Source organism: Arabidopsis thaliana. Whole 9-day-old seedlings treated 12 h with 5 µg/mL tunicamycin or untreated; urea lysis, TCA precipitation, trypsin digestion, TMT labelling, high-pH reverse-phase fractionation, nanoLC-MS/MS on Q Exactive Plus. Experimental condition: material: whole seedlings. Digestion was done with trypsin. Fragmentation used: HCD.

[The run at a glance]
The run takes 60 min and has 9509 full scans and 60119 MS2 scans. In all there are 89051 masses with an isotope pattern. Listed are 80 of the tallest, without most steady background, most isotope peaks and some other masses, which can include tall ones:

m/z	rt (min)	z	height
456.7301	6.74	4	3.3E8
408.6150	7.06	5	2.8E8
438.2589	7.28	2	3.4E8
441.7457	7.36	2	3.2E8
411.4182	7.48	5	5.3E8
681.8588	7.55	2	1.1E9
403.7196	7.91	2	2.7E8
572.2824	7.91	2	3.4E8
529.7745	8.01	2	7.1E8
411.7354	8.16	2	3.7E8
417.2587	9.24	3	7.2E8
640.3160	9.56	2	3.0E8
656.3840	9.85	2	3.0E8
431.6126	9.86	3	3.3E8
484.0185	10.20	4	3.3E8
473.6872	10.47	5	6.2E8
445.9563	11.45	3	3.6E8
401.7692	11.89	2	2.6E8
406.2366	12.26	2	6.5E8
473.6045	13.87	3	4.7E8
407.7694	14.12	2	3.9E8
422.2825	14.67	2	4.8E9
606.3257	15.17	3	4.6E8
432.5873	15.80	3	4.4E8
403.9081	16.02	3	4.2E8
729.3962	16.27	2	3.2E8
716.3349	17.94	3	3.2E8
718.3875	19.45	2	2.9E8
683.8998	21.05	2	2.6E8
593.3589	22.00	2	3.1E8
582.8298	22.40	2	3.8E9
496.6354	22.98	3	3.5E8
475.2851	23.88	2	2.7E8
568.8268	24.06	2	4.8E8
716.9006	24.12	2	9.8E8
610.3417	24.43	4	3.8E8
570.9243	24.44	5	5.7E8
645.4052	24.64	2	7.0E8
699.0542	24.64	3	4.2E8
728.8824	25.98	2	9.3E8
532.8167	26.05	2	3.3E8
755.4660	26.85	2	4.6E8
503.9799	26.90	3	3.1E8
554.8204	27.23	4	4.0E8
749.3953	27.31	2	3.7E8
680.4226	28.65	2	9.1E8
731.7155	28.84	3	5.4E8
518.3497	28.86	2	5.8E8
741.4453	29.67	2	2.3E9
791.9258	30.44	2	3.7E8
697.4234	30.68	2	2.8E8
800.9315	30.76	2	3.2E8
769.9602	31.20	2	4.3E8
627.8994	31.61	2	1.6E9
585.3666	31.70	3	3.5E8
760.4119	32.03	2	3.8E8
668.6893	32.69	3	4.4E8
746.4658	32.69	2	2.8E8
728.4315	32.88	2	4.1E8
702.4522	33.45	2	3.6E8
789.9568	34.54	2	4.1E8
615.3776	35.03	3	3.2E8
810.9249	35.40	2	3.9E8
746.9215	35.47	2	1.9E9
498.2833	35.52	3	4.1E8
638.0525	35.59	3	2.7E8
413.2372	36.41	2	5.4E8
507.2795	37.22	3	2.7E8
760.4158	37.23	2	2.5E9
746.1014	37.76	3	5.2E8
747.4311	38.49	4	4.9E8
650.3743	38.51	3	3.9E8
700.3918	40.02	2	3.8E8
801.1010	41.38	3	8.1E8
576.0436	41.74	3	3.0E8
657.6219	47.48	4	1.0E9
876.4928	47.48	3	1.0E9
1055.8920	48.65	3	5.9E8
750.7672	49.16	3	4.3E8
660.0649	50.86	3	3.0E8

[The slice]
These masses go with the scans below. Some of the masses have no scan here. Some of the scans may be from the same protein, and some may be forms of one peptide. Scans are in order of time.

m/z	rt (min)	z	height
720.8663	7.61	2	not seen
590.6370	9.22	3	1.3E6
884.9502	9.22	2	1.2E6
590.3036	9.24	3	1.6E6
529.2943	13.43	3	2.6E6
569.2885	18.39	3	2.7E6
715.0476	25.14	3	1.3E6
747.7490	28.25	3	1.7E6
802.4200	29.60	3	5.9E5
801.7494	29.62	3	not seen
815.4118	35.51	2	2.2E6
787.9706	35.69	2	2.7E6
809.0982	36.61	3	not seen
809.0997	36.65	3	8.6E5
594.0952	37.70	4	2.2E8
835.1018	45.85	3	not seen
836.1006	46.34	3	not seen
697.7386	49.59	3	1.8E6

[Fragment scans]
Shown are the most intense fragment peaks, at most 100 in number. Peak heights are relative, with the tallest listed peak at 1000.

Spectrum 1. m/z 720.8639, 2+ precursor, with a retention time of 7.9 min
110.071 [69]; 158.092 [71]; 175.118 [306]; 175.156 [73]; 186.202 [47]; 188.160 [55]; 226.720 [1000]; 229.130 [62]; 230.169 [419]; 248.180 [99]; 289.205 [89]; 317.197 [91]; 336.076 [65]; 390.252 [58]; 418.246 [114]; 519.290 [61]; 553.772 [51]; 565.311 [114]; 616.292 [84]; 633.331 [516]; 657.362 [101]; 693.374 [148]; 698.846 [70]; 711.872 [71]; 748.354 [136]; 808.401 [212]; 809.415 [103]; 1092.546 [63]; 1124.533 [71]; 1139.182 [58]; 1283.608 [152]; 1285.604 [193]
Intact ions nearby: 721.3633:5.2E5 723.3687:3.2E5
Interpretation: [+229.1629]-STFQN[+0.9840]NTTAAR
Chance of being right: 0.99
From: Uncharacterized protein (AXX17_At3g44550, A0A178V8C7)
Peak labels:
* 158.092 = y1-17
* 175.118 = y1
* 229.130 = y2-17
* 230.169 = whole tag
* 289.205 = a1
* 317.197 = b1
* 390.252 = a2
* 418.246 = b2
* 519.290 = y5
* 553.772 = y10-18^2
* 565.311 = b3
* 616.292 = y6-17
* 633.331 = y6
* 693.374 = b4
* 711.872 = p-18^2
* 748.354 = y7
* 808.401 = b5
* 809.415 = b5+i
* 1124.533 = b8

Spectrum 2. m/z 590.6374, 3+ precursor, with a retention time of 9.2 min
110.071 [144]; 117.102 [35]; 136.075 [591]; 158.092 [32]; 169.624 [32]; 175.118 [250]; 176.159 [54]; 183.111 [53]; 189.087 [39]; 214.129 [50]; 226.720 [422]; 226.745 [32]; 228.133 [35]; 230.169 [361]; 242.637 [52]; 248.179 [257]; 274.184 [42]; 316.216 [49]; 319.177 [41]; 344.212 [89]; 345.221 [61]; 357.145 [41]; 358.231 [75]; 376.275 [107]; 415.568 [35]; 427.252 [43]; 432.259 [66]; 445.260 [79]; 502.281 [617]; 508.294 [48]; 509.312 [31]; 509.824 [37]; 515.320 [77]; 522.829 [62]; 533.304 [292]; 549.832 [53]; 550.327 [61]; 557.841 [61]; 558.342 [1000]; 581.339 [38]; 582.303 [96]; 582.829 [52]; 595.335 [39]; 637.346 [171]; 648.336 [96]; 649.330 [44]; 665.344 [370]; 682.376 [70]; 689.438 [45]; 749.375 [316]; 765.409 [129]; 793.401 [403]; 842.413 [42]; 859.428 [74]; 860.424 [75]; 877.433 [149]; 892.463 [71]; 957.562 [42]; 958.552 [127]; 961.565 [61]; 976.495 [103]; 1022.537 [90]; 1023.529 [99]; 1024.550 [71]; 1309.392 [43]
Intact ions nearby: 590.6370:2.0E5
Interpretation: [+229.1629]-QSGYQVQTDTSAVR at M+1
Chance of being right: 0.99
From: Uncharacterized protein (AXX17_At3g44550, A0A178V8C7)
Peak labels:
* 136.075 = Y immonium
* 158.092 = y1-17
* 175.118 = y1
* 189.087 = internal TS
* 228.133 = internal QV
* 230.169 = whole tag
* 274.184 = y2
* 345.221 = y3
* 358.231 = b1
* 427.252 = b2-18
* 432.259 = y4
* 445.260 = b2
* 502.281 = b3
* 533.304 = y5
* 637.346 = a4
* 648.336 = y6
* 649.330 = y6+i
* 665.344 = b4
* 749.375 = y7
* 765.409 = a5
* 793.401 = b5
* 859.428 = y8-18
* 860.424 = y8-17
* 877.433 = y8
* 892.463 = b6
* 976.495 = y9

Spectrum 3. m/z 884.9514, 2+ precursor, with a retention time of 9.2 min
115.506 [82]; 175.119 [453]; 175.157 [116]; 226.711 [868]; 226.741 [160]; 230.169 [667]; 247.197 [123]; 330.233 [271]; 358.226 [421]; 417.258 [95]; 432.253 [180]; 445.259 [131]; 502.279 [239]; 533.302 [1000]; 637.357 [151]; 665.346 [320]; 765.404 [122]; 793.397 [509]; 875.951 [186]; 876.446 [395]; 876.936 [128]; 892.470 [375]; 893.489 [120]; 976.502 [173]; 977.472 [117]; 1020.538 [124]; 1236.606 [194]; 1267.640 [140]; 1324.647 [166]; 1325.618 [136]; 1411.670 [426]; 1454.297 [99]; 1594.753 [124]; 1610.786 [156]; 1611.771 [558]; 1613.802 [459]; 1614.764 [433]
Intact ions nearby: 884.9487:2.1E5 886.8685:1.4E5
Interpretation: [+229.1629]-QSGYQVQTDTSAVR
Chance of being right: 0.99
From: Uncharacterized protein (AXX17_At3g44550, A0A178V8C7)
Peak labels:
* 175.119 = y1
* 230.169 = whole tag
* 330.233 = a1
* 358.226 = b1
* 417.258 = a2
* 432.253 = y4
* 445.259 = b2
* 502.279 = b3
* 533.302 = y5
* 637.357 = a4
* 665.346 = b4
* 765.404 = a5
* 793.397 = b5
* 875.951 = p-18^2
* 876.446 = p-17^2
* 876.936 = p-17^2+i
* 892.470 = b6
* 976.502 = y9
* 1020.538 = b7
* 1236.606 = b9
* 1267.640 = y11
* 1324.647 = y12
* 1411.670 = y13
* 1594.753 = b13

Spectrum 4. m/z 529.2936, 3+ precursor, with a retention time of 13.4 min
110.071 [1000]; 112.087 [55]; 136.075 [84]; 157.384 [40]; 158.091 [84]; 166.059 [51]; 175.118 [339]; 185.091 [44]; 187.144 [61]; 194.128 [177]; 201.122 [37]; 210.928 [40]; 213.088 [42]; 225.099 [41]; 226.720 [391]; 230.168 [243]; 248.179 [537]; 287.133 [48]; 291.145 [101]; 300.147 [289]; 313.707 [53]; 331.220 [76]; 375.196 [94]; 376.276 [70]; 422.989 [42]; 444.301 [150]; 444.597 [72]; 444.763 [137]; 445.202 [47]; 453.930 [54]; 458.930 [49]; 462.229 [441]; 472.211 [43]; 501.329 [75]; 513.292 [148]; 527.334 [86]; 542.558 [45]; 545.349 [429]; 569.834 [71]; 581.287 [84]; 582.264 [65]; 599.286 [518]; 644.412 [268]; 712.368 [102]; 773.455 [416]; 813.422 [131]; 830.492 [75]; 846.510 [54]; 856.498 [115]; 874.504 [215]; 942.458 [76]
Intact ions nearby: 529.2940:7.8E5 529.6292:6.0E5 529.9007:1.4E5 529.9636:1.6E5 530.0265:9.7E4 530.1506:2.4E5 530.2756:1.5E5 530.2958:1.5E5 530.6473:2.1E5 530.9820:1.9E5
Interpretation: [+229.1629]-TITVETIHSAER
Chance of being right: 0.99
From: AT3g49800/T16K5_150 (T16K5.150, Q9M2X8)
Peak labels:
* 110.071 = H immonium
* 112.087 = R-17 immonium
* 158.091 = y1-17
* 175.118 = y1
* 201.122 = internal TV
* 225.099 = internal HS
* 230.168 = whole tag
* 287.133 = y2-17
* 291.145 = y5-18^2
* 300.147 = y5^2
* 331.220 = b1
* 375.196 = y3
* 444.301 = b2
* 445.202 = y4-17
* 462.229 = y4
* 527.334 = b3-18
* 545.349 = b3
* 582.264 = y5-17
* 599.286 = y5
* 644.412 = b4
* 712.368 = y6
* 773.455 = b5
* 813.422 = y7
* 846.510 = a6
* 856.498 = b6-18
* 874.504 = b6
* 942.458 = y8

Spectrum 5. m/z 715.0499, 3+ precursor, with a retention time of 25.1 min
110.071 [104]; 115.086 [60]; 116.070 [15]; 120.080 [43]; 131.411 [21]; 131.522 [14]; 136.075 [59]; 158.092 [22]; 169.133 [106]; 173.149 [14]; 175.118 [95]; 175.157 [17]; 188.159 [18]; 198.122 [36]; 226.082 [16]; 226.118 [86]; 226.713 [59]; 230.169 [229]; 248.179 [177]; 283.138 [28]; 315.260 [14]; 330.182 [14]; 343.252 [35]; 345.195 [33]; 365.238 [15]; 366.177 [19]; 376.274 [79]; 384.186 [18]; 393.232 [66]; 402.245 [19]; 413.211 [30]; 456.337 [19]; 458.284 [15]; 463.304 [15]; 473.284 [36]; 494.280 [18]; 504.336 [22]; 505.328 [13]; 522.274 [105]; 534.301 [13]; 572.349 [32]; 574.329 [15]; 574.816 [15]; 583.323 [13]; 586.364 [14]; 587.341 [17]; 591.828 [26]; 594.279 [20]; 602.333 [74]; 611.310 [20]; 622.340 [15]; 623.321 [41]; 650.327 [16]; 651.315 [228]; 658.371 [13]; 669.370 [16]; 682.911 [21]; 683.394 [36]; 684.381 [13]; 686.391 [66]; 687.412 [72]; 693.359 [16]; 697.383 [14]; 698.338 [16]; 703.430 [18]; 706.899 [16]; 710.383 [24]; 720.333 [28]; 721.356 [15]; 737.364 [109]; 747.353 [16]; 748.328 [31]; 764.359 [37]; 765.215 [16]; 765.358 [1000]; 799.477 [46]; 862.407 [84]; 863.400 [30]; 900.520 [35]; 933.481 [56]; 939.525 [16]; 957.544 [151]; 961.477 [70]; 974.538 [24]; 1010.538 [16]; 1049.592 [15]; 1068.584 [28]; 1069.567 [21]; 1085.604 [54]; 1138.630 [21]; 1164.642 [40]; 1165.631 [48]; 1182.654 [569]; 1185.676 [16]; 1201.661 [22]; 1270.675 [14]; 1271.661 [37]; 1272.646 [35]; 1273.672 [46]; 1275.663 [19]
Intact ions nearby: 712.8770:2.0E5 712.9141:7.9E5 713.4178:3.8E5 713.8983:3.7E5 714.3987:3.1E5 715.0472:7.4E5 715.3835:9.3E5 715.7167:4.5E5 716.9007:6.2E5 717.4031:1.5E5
Interpretation: [+229.1629]-YEENPVPQGTLNVAQVR
Chance of being right: 0.99
From: Dynein beta chain, ciliary protein (At3g21400, Q9LIF6)
Peak labels:
* 136.075 = Y immonium
* 158.092 = y1-17
* 175.118 = y1
* 198.122 = internal PQ-28
* 226.118 = internal PQ
* 230.169 = whole tag
* 283.138 = internal PQG
* 365.238 = a1
* 384.186 = internal PQGT
* 393.232 = b1
* 402.245 = y3
* 413.211 = internal NVAQ
* 473.284 = y4
* 494.280 = a2
* 522.274 = b2
* 534.301 = y10-18^2
* 572.349 = y5
* 583.323 = y11-17^2
* 591.828 = y11^2
* 611.310 = internal PQGTLN
* 623.321 = a3
* 651.315 = b3
* 669.370 = y6-17
* 686.391 = y6
* 737.364 = a4
* 747.353 = b4-18
* 748.328 = b4-17
* 765.358 = b4
* 799.477 = y7
* 862.407 = b5
* 863.400 = b5+i
* 900.520 = y8
* 933.481 = a6
* 939.525 = y9-18
* 957.544 = y9
* 961.477 = b6
* 1068.584 = y10-17
* 1085.604 = y10
* 1164.642 = y11-18
* 1165.631 = y11-17
* 1182.654 = y11

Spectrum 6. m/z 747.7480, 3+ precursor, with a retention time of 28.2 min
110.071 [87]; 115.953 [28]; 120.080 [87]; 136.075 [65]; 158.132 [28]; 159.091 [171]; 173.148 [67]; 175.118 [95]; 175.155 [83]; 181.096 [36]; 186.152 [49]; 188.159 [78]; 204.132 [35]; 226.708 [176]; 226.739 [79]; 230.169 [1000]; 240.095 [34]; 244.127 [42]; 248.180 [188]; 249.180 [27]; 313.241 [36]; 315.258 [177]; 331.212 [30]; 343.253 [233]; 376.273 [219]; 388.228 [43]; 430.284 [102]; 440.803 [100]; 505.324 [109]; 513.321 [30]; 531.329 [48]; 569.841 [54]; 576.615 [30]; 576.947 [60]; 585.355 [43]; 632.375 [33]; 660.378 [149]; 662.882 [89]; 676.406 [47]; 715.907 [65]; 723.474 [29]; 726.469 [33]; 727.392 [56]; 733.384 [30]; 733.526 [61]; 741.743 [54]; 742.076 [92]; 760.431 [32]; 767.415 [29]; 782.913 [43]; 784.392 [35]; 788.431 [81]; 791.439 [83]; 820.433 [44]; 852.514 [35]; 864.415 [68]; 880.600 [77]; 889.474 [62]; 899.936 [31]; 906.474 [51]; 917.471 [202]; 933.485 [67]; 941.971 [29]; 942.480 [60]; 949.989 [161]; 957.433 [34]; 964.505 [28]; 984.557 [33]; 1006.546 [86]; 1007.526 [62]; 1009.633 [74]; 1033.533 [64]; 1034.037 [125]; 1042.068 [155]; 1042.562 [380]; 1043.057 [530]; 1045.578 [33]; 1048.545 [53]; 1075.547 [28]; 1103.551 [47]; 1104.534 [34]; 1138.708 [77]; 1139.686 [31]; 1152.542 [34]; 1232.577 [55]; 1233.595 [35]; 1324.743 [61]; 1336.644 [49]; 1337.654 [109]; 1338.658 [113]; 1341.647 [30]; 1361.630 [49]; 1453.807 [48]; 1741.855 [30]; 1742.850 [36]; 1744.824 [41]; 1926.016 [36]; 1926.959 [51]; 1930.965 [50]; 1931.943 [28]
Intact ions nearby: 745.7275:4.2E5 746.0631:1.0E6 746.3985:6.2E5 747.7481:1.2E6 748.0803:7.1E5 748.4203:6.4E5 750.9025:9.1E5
Interpretation: [+229.1629]-ISTEQEWEEFK[+229.1629]K[+229.1629]
Chance of being right: 0.99
From: Dihydroorotate dehydrogenase (AXX17_At4g02380, A0A178V137)
Peak labels:
* 120.080 = F immonium
* 159.091 = W immonium
* 230.169 = whole tag
* 315.258 = a1
* 343.253 = b1
* 376.273 = y1
* 430.284 = b2
* 440.803 = y3^2
* 505.324 = y4^2
* 513.321 = b3-18
* 531.329 = b3
* 569.841 = y5^2
* 632.375 = a4
* 660.378 = b4
* 662.882 = y6^2
* 727.392 = y7^2
* 733.526 = y2
* 741.743 = p-18^3
* 742.076 = p-17^3
* 760.431 = a5
* 782.913 = y8-17^2
* 788.431 = b5
* 791.439 = y8^2
* 880.600 = y3
* 889.474 = a6
* 906.474 = y10^2
* 917.471 = b6
* 933.485 = b11^2
* 949.989 = y11^2
* 1009.633 = y4
* 1075.547 = a7
* 1103.551 = b7
* 1232.577 = b8
* 1233.595 = b8+i
* 1324.743 = y6
* 1361.630 = b9
* 1453.807 = y7

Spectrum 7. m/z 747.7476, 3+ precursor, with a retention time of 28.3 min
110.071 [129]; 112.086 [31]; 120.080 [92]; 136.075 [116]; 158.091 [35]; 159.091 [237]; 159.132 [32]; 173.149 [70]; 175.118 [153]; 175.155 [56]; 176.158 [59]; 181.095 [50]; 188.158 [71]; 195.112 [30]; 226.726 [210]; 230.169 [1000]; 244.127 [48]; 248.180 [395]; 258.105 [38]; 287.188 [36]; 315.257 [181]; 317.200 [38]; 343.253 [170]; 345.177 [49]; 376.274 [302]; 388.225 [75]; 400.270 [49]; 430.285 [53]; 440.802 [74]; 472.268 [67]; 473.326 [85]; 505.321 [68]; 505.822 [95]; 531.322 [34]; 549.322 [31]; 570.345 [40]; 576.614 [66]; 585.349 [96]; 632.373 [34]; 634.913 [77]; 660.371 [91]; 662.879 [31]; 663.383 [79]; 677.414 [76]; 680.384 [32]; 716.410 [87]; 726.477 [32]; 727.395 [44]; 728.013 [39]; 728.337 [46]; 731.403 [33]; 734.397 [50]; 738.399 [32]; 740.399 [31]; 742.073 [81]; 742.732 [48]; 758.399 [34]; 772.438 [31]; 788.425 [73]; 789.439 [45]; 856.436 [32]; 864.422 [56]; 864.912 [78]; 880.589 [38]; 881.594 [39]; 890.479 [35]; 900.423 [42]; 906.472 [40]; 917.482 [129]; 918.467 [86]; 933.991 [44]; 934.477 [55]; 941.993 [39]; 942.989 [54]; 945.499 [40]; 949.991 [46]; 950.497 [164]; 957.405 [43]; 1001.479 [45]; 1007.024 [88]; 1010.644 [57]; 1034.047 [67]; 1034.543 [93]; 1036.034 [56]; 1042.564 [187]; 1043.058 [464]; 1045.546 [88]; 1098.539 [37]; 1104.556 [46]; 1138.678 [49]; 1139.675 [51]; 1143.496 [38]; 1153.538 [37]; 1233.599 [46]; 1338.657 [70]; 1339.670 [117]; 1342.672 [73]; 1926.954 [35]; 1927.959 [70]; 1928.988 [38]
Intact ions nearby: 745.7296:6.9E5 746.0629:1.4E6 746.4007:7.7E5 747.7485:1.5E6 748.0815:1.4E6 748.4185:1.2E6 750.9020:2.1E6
Same precursor as scan 6 and at about the same time. Recurring here: that scan's y1, y3, y3^2, y4^2, y6^2, y7^2, y10^2 and y11^2.
Interpretation: [+229.1629]-ISTEQEWEEFK[+229.1629]K[+229.1629]
Chance of being right: 0.99
From: Dihydroorotate dehydrogenase (AXX17_At4g02380, A0A178V137)
Peak labels:
* 120.080 = F immonium
* 159.091 = W immonium
* 230.169 = whole tag
* 315.257 = a1
* 343.253 = b1
* 376.274 = y1
* 430.285 = b2
* 440.802 = y3^2
* 505.321 = y4^2
* 531.322 = b3
* 632.373 = a4
* 660.371 = b4
* 662.879 = y6^2
* 727.395 = y7^2
* 742.073 = p-17^3
* 788.425 = b5
* 789.439 = b5+i
* 880.589 = y3
* 881.594 = y3+i
* 900.423 = b6-17
* 906.472 = y10^2
* 917.482 = b6
* 949.991 = y11^2
* 1138.678 = y5
* 1139.675 = y5+i

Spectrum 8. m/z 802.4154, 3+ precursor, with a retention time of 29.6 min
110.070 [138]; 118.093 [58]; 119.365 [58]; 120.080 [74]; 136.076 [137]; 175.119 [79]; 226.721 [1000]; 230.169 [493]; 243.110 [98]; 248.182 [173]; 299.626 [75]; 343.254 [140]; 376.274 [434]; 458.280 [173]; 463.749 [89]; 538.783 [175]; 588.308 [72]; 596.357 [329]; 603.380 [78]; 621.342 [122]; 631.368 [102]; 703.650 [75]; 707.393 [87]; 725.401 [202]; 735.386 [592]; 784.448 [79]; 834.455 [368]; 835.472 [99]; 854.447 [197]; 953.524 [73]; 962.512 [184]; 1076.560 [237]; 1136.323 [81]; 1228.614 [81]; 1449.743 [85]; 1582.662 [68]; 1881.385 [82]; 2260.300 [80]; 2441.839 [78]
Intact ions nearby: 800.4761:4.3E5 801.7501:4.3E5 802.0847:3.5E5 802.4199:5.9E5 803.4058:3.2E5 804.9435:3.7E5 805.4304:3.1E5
Interpretation: [+229.1629]-IDYNVQNVSTSVEEGYK[+229.1629] at M+2
Chance of being right: 0.99
From: Syntaxin-42 (SYP42, Q9SWH4)
Peak labels:
* 136.076 = Y immonium
* 230.169 = whole tag
* 243.110 = internal QN
* 343.254 = b1
* 376.274 = y1
* 458.280 = b2
* 596.357 = y3
* 621.342 = b3
* 707.393 = y4-18
* 725.401 = y4
* 735.386 = b4
* 834.455 = b5
* 835.472 = b5+i
* 854.447 = y5
* 962.512 = b6
* 1076.560 = b7
* 1228.614 = y9

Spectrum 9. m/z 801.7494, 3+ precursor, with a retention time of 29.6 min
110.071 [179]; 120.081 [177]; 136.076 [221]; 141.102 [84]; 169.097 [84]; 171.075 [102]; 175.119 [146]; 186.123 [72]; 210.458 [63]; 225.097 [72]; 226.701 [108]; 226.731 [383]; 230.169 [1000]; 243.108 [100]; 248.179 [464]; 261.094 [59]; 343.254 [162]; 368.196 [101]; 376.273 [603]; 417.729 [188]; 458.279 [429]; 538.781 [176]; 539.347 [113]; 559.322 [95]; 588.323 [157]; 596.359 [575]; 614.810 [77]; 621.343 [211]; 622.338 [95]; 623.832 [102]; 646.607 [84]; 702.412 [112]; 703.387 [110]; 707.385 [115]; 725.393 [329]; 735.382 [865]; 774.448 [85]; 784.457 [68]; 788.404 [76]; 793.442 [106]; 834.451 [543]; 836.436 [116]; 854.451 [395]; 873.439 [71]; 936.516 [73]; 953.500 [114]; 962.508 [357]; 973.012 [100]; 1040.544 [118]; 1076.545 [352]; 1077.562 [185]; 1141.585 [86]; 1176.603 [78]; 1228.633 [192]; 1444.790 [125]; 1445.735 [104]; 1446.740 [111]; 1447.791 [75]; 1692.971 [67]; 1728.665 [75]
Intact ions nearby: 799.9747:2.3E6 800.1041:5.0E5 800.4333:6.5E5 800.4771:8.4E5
Interpretation: [+229.1629]-IDYNVQNVSTSVEEGYK[+229.1629]
Chance of being right: 0.99
From: Syntaxin-42 (SYP42, Q9SWH4)
Peak labels:
* 136.076 = Y immonium
* 230.169 = whole tag
* 243.108 = internal QN
* 343.254 = b1
* 376.273 = y1
* 458.279 = b2
* 539.347 = y2
* 596.359 = y3
* 614.810 = y9^2
* 621.343 = b3
* 622.338 = b3+i
* 707.385 = y4-18
* 725.393 = y4
* 735.382 = b4
* 834.451 = b5
* 836.436 = y5-18
* 854.451 = y5
* 953.500 = y6
* 962.508 = b6
* 1040.544 = y7
* 1076.545 = b7
* 1077.562 = b7+i
* 1141.585 = y8
* 1228.633 = y9

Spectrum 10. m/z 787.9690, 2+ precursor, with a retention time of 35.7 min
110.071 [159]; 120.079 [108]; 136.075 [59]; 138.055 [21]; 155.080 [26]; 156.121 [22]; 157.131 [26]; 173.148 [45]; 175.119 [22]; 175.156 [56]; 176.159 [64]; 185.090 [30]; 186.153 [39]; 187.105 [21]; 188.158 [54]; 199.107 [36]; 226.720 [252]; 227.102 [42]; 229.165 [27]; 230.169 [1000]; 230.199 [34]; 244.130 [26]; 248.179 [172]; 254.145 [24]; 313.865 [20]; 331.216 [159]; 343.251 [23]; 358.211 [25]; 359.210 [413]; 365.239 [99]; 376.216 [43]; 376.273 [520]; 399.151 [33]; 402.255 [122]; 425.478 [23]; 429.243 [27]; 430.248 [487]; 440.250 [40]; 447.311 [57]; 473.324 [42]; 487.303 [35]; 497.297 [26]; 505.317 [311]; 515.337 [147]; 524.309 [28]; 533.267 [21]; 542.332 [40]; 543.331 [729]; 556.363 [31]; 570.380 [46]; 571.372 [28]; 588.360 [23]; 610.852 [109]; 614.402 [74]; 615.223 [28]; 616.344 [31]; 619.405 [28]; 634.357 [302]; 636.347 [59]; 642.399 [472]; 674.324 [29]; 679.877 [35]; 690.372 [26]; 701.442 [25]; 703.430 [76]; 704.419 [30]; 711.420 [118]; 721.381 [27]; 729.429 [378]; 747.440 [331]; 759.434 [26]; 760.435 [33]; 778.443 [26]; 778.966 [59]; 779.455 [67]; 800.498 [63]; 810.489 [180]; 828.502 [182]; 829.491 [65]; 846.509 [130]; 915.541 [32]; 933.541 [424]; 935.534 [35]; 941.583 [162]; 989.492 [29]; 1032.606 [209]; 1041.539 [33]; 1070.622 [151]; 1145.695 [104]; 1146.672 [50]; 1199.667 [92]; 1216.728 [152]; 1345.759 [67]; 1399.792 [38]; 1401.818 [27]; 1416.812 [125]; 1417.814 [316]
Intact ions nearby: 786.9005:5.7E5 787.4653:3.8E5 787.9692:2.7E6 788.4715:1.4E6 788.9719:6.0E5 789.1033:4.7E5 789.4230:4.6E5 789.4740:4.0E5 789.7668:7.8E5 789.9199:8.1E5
Interpretation: [+229.1629]-EALVSVLEEK[+229.1629]
Chance of being right: 0.99
From: Protein SLOW WALKER 1 (SWA1, O82266)
Peak labels:
* 187.105 = internal VS
* 230.169 = whole tag
* 331.216 = a1
* 359.210 = b1
* 376.273 = y1
* 402.255 = a2
* 430.248 = b2
* 487.303 = y2-18
* 505.317 = y2
* 515.337 = a3
* 543.331 = b3
* 614.402 = a4
* 616.344 = y3-18
* 634.357 = y3
* 642.399 = b4
* 701.442 = a5
* 711.420 = b5-18
* 729.429 = b5
* 747.440 = y4
* 778.966 = p-18^2
* 779.455 = p-17^2
* 800.498 = a6
* 810.489 = b6-18
* 828.502 = b6
* 846.509 = y5
* 933.541 = y6
* 941.583 = b7
* 1032.606 = y7
* 1070.622 = b8
* 1145.695 = y8
* 1199.667 = b9
* 1216.728 = y9

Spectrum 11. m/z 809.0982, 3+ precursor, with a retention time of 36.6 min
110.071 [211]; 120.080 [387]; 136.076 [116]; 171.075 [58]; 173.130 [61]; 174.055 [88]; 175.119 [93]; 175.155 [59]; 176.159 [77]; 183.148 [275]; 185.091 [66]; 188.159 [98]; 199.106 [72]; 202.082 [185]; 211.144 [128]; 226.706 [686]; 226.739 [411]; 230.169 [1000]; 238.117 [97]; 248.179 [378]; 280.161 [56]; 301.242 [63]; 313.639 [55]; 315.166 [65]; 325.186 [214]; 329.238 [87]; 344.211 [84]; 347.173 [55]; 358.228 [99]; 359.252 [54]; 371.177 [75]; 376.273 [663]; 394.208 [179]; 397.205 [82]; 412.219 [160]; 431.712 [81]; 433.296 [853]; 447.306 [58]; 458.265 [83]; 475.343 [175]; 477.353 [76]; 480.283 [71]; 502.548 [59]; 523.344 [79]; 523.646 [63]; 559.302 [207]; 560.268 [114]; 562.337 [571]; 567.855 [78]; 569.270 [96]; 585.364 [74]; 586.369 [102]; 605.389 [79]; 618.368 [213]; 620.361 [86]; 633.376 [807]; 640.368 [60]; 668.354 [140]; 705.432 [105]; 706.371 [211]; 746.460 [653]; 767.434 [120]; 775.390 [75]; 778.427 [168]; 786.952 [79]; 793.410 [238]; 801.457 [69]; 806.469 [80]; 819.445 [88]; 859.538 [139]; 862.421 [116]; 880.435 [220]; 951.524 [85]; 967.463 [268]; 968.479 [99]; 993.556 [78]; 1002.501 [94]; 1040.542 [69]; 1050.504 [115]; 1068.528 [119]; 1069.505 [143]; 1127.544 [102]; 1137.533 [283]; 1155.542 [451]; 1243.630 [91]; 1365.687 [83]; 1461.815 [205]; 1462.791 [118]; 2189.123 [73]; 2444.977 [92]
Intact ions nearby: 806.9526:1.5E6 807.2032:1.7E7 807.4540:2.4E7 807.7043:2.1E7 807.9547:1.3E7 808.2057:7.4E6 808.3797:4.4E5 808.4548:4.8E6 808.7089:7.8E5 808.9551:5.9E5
Interpretation: [+229.1629]-NNTFSSSTSPINSLLAEGK[+229.1629]
Chance of being right: 0.99
From: Uncharacterized protein (AXX17_At3g44550, A0A178V8C7)
Peak labels:
* 120.080 = F immonium
* 183.148 = internal PI-28
* 185.091 = internal SP
* 202.082 = internal NS
* 211.144 = internal PI
* 230.169 = whole tag
* 315.166 = internal INS
* 325.186 = internal PIN
* 344.211 = b1
* 359.252 = y1-17
* 376.273 = y1
* 412.219 = internal SPIN
* 433.296 = y2
* 559.302 = b3
* 562.337 = y3
* 633.376 = y4
* 706.371 = b4
* 746.460 = y5
* 775.390 = b5-18
* 793.410 = b5
* 859.538 = y6
* 862.421 = b6-18
* 880.435 = b6
* 967.463 = b7
* 968.479 = b7+i
* 1050.504 = b8-18
* 1068.528 = b8
* 1127.544 = a9
* 1137.533 = b9-18
* 1155.542 = b9
* 1365.687 = b11

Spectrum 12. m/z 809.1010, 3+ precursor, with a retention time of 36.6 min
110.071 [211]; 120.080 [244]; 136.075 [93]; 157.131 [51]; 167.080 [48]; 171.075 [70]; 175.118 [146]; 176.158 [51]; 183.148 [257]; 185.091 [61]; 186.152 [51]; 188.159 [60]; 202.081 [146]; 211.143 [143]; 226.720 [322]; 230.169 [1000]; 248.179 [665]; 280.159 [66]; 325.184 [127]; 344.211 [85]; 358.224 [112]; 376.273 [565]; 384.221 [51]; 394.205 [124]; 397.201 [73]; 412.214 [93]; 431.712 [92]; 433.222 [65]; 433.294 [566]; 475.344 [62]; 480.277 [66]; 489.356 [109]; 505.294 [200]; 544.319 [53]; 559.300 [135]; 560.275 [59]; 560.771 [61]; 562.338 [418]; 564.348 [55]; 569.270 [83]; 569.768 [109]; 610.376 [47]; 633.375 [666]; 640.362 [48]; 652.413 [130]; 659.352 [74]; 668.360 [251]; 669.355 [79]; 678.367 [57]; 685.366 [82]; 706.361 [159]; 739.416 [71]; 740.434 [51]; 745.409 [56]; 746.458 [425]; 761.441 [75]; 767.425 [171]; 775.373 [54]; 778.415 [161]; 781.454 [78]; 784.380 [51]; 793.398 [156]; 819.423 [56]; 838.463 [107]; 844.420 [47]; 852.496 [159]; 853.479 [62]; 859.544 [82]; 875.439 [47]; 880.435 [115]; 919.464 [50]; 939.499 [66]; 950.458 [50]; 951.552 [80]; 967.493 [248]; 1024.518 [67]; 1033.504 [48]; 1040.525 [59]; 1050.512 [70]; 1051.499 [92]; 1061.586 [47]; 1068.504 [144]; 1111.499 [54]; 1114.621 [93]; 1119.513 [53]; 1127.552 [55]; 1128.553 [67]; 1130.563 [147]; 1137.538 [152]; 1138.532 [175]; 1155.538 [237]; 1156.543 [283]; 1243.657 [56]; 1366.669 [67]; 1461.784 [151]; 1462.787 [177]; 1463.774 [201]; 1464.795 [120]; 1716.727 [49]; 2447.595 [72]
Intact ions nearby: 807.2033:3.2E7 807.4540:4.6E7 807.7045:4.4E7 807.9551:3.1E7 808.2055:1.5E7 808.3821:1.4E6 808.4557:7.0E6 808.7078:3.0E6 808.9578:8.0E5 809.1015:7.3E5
Same precursor as scan 11 and at about the same time. Shared peaks include scan 11's b8, b9, y1, y2, y3, y4, y5 and y6.
Interpretation: [+229.1629]-NNTFSSSTSPINSLLAEGK[+229.1629]
Chance of being right: 0.99
From: Uncharacterized protein (AXX17_At3g44550, A0A178V8C7)
Peak labels:
* 120.080 = F immonium
* 230.169 = whole tag
* 325.184 = internal PIN
* 344.211 = b1
* 376.273 = y1
* 412.214 = internal SPIN
* 433.294 = y2
* 544.319 = y3-18
* 559.300 = b3
* 562.338 = y3
* 633.375 = y4
* 678.367 = a4
* 706.361 = b4
* 746.458 = y5
* 793.398 = b5
* 859.544 = y6
* 880.435 = b6
* 1040.525 = a8
* 1050.512 = b8-18
* 1051.499 = b8-17
* 1068.504 = b8
* 1127.552 = a9
* 1128.553 = a9+i
* 1137.538 = b9-18
* 1138.532 = b9-17
* 1155.538 = b9
* 1156.543 = b9+i

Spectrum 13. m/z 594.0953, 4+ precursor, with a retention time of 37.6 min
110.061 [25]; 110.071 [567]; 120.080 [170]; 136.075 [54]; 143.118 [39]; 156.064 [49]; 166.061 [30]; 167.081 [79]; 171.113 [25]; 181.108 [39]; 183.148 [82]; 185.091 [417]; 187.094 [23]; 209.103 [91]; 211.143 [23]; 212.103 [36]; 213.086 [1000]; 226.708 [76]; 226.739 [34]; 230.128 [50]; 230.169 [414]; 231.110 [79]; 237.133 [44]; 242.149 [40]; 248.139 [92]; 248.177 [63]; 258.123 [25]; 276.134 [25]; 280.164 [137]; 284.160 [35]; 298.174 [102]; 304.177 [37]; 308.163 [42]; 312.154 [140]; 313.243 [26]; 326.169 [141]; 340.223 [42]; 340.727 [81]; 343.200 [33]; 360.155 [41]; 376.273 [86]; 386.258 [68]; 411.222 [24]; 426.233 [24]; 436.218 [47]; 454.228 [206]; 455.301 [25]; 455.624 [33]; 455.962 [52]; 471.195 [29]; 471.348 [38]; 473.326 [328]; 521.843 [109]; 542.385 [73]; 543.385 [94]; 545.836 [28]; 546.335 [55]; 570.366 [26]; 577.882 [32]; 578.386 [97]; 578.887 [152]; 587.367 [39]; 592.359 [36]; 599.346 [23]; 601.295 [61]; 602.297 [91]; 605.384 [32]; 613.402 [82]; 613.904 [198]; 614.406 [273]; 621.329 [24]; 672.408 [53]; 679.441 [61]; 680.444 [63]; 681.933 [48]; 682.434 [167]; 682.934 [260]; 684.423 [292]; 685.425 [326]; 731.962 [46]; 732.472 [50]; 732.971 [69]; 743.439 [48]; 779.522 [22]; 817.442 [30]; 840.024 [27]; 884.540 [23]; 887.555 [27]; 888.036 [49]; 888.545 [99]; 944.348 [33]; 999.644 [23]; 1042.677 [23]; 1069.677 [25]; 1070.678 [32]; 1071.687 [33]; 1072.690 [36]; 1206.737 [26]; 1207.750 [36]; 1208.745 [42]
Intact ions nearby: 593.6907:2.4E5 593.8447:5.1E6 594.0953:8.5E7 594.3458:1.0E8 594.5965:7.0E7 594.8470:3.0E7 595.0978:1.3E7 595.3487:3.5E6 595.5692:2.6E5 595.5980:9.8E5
Interpretation: no peptide assigned

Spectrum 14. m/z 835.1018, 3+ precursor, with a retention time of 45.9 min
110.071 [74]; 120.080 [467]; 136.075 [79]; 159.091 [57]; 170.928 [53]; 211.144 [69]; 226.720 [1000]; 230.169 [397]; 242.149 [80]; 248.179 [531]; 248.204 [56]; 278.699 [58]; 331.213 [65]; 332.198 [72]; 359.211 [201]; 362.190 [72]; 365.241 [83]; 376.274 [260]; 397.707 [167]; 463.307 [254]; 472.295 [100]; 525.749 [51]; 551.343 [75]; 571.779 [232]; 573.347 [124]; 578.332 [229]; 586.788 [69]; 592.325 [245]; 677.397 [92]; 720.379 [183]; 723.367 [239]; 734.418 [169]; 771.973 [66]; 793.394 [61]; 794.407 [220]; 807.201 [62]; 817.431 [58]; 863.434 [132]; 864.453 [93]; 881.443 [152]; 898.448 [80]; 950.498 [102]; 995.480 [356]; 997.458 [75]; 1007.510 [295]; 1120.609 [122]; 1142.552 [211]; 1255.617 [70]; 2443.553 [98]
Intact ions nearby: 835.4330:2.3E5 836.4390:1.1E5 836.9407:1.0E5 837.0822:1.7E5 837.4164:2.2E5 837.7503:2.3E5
Interpretation: [+229.1629]-FTNMASNFLQLGSEGVDSK[+229.1629]
Chance of being right: 0.99
From: AT3g49800/T16K5_150 (T16K5.150, Q9M2X8)
Peak labels:
* 120.080 = F immonium
* 230.169 = whole tag
* 242.149 = internal LQ
* 359.211 = y5-17^2
* 376.274 = y1
* 463.307 = y2
* 578.332 = y3
* 592.325 = b3
* 677.397 = y4
* 723.367 = b4
* 734.418 = y5
* 794.407 = b5
* 881.443 = b6
* 950.498 = y7
* 995.480 = b7
* 1007.510 = y8
* 1120.609 = y9
* 1142.552 = b8
* 1255.617 = b9

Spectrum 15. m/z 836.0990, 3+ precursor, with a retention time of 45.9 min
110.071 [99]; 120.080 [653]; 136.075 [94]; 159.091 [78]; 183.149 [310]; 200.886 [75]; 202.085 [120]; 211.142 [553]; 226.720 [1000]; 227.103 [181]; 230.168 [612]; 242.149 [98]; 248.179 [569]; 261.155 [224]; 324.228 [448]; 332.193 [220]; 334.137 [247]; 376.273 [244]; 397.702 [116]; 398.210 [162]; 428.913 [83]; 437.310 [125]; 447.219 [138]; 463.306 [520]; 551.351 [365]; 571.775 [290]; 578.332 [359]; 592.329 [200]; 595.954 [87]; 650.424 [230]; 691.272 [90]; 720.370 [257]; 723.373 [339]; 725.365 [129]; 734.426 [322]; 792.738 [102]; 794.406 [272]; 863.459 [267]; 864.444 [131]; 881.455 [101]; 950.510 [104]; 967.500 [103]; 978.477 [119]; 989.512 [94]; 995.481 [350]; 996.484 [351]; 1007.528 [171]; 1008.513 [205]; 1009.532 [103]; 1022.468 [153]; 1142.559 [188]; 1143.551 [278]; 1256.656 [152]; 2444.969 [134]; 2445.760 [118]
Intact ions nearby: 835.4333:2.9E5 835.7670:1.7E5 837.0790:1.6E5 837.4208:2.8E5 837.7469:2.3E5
Interpretation: [+229.1629]-FTNMASNFLQLGSEGVDSK[+229.1629] at M+3
Chance of being right: 0.90
Competing matches: [+229.1629]-FTNMASN[+0.9840]FLQLGSEGVDSK[+229.1629] at M+2, 0.05
From: AT3g49800/T16K5_150 (T16K5.150, Q9M2X8)
Peak labels for the first candidate:
* 120.080 = F immonium
* 230.168 = whole tag
* 376.273 = y1
* 463.306 = y2
* 578.332 = y3
* 592.329 = b3
* 723.373 = b4
* 734.426 = y5
* 794.406 = b5
* 863.459 = y6
* 881.455 = b6
* 950.510 = y7
* 978.477 = b7-17
* 989.512 = y8-18
* 995.481 = b7
* 996.484 = b7+i
* 1007.528 = y8
* 1142.559 = b8
* 1143.551 = b8+i

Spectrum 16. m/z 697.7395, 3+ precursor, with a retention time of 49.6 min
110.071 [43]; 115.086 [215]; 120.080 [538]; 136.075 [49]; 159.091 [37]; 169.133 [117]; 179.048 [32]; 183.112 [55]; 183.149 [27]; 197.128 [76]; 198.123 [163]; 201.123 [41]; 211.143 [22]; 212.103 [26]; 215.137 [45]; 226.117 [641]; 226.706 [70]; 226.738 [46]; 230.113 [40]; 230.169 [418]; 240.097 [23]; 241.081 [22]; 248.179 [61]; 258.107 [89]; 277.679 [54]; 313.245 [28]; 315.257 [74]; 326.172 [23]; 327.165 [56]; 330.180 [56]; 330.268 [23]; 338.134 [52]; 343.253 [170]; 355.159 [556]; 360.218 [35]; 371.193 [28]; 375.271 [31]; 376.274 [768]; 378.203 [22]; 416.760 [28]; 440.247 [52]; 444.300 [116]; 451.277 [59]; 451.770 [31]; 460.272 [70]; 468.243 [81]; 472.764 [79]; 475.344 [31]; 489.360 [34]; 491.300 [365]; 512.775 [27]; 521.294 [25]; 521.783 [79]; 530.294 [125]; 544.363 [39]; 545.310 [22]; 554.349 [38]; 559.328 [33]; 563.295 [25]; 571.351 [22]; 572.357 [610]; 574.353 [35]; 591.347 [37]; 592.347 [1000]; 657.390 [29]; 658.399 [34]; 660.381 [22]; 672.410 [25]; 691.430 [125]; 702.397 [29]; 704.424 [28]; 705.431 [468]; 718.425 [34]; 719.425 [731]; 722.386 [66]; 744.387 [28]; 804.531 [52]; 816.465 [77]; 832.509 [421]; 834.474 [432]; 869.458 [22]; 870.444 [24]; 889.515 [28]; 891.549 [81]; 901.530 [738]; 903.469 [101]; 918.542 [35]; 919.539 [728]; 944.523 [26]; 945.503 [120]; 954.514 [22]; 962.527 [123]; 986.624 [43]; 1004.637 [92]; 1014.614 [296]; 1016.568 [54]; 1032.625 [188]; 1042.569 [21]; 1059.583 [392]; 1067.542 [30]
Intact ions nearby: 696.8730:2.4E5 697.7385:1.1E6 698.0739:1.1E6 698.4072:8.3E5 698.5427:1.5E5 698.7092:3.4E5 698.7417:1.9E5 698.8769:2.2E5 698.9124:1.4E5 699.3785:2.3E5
Interpretation: [+229.1629]-ITQFLSLPQEITDK[+229.1629]
Chance of being right: 0.99
From: Dynein beta chain, ciliary protein (At3g21400, Q9LIF6)
Peak labels:
* 120.080 = F immonium
* 183.112 = internal LS-18
* 183.149 = internal LP-28
* 197.128 = internal IT-18
* 198.123 = internal PQ-28
* 201.123 = internal LS
* 211.143 = internal LP
* 212.103 = internal TQ-18
* 215.137 = internal IT
* 226.117 = internal PQ
* 230.113 = internal TQ
* 230.169 = whole tag
* 240.097 = internal QE-18
* 258.107 = internal QE
* 315.257 = a1
* 343.253 = b1
* 355.159 = internal PQE
* 371.193 = internal QEI
* 376.274 = y1
* 444.300 = b2
* 468.243 = internal LPQE
* 472.764 = y6-18^2
* 491.300 = y2
* 521.294 = y7-18^2
* 521.783 = y7-17^2
* 530.294 = y7^2
* 544.363 = a3
* 554.349 = b3-18
* 572.357 = b3
* 592.347 = y3
* 691.430 = a4
* 702.397 = b4-17
* 705.431 = y4
* 719.425 = b4
* 816.465 = y5-18
* 832.509 = b5
* 834.474 = y5
* 891.549 = a6
* 901.530 = b6-18
* 919.539 = b6
* 944.523 = y6-18
* 945.503 = y6-17
* 962.527 = y6
* 1004.637 = a7
* 1014.614 = b7-18
* 1032.625 = b7
* 1059.583 = y7

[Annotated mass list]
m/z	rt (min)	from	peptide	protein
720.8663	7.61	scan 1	[+229.1629]-STFQN[+0.9840]NTTAAR	Uncharacterized protein (A0A178V8C7)
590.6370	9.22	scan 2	[+229.1629]-QSGYQVQTDTSAVR at M+1	Uncharacterized protein (A0A178V8C7)
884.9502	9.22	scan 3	[+229.1629]-QSGYQVQTDTSAVR	Uncharacterized protein (A0A178V8C7)
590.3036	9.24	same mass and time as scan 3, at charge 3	[+229.1629]-QSGYQVQTDTSAVR	Uncharacterized protein (A0A178V8C7)
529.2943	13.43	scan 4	[+229.1629]-TITVETIHSAER	T16K5.150
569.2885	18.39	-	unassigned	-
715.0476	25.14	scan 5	[+229.1629]-YEENPVPQGTLNVAQVR	Dynein beta chain, ciliary protein (Q9LIF6)
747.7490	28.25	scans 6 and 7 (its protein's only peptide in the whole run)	[+229.1629]-ISTEQEWEEFK[+229.1629]K[+229.1629]	Dihydroorotate dehydrogenase (A0A178V137) (rests on one peptide)
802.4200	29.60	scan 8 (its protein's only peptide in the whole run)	[+229.1629]-IDYNVQNVSTSVEEGYK[+229.1629] at M+2	SYP42 (rests on one peptide)
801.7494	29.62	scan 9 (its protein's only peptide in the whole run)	[+229.1629]-IDYNVQNVSTSVEEGYK[+229.1629]	SYP42 (rests on one peptide)
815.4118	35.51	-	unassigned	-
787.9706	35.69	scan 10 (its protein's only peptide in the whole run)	[+229.1629]-EALVSVLEEK[+229.1629]	SWA1 (rests on one peptide)
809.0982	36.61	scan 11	[+229.1629]-NNTFSSSTSPINSLLAEGK[+229.1629]	Uncharacterized protein (A0A178V8C7)
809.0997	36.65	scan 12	[+229.1629]-NNTFSSSTSPINSLLAEGK[+229.1629]	Uncharacterized protein (A0A178V8C7)
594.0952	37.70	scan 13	unassigned	-
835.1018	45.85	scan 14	[+229.1629]-FTNMASNFLQLGSEGVDSK[+229.1629]	T16K5.150
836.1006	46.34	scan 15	[+229.1629]-FTNMASNFLQLGSEGVDSK[+229.1629] at M+3	T16K5.150
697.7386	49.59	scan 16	[+229.1629]-ITQFLSLPQEITDK[+229.1629]	Dynein beta chain, ciliary protein (Q9LIF6)

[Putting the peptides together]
- Scans 1, 2, 3, 11 and 12: 3 peptides of Uncharacterized protein (AXX17_At3g44550, A0A178V8C7). These scans cover residues 1352-1365, 1551-1561 and 1702-1720 of its 2221 residues.
- Scans 4, 14 and 15: 2 peptides of AT3g49800/T16K5_150 (T16K5.150, Q9M2X8). These scans cover residues 135-153 and 315-326 of its 428 residues.
- Scans 5 and 16: 2 peptides of Dynein beta chain, ciliary protein (At3g21400, Q9LIF6). These scans cover residues 117-133 and 169-182 of its 188 residues.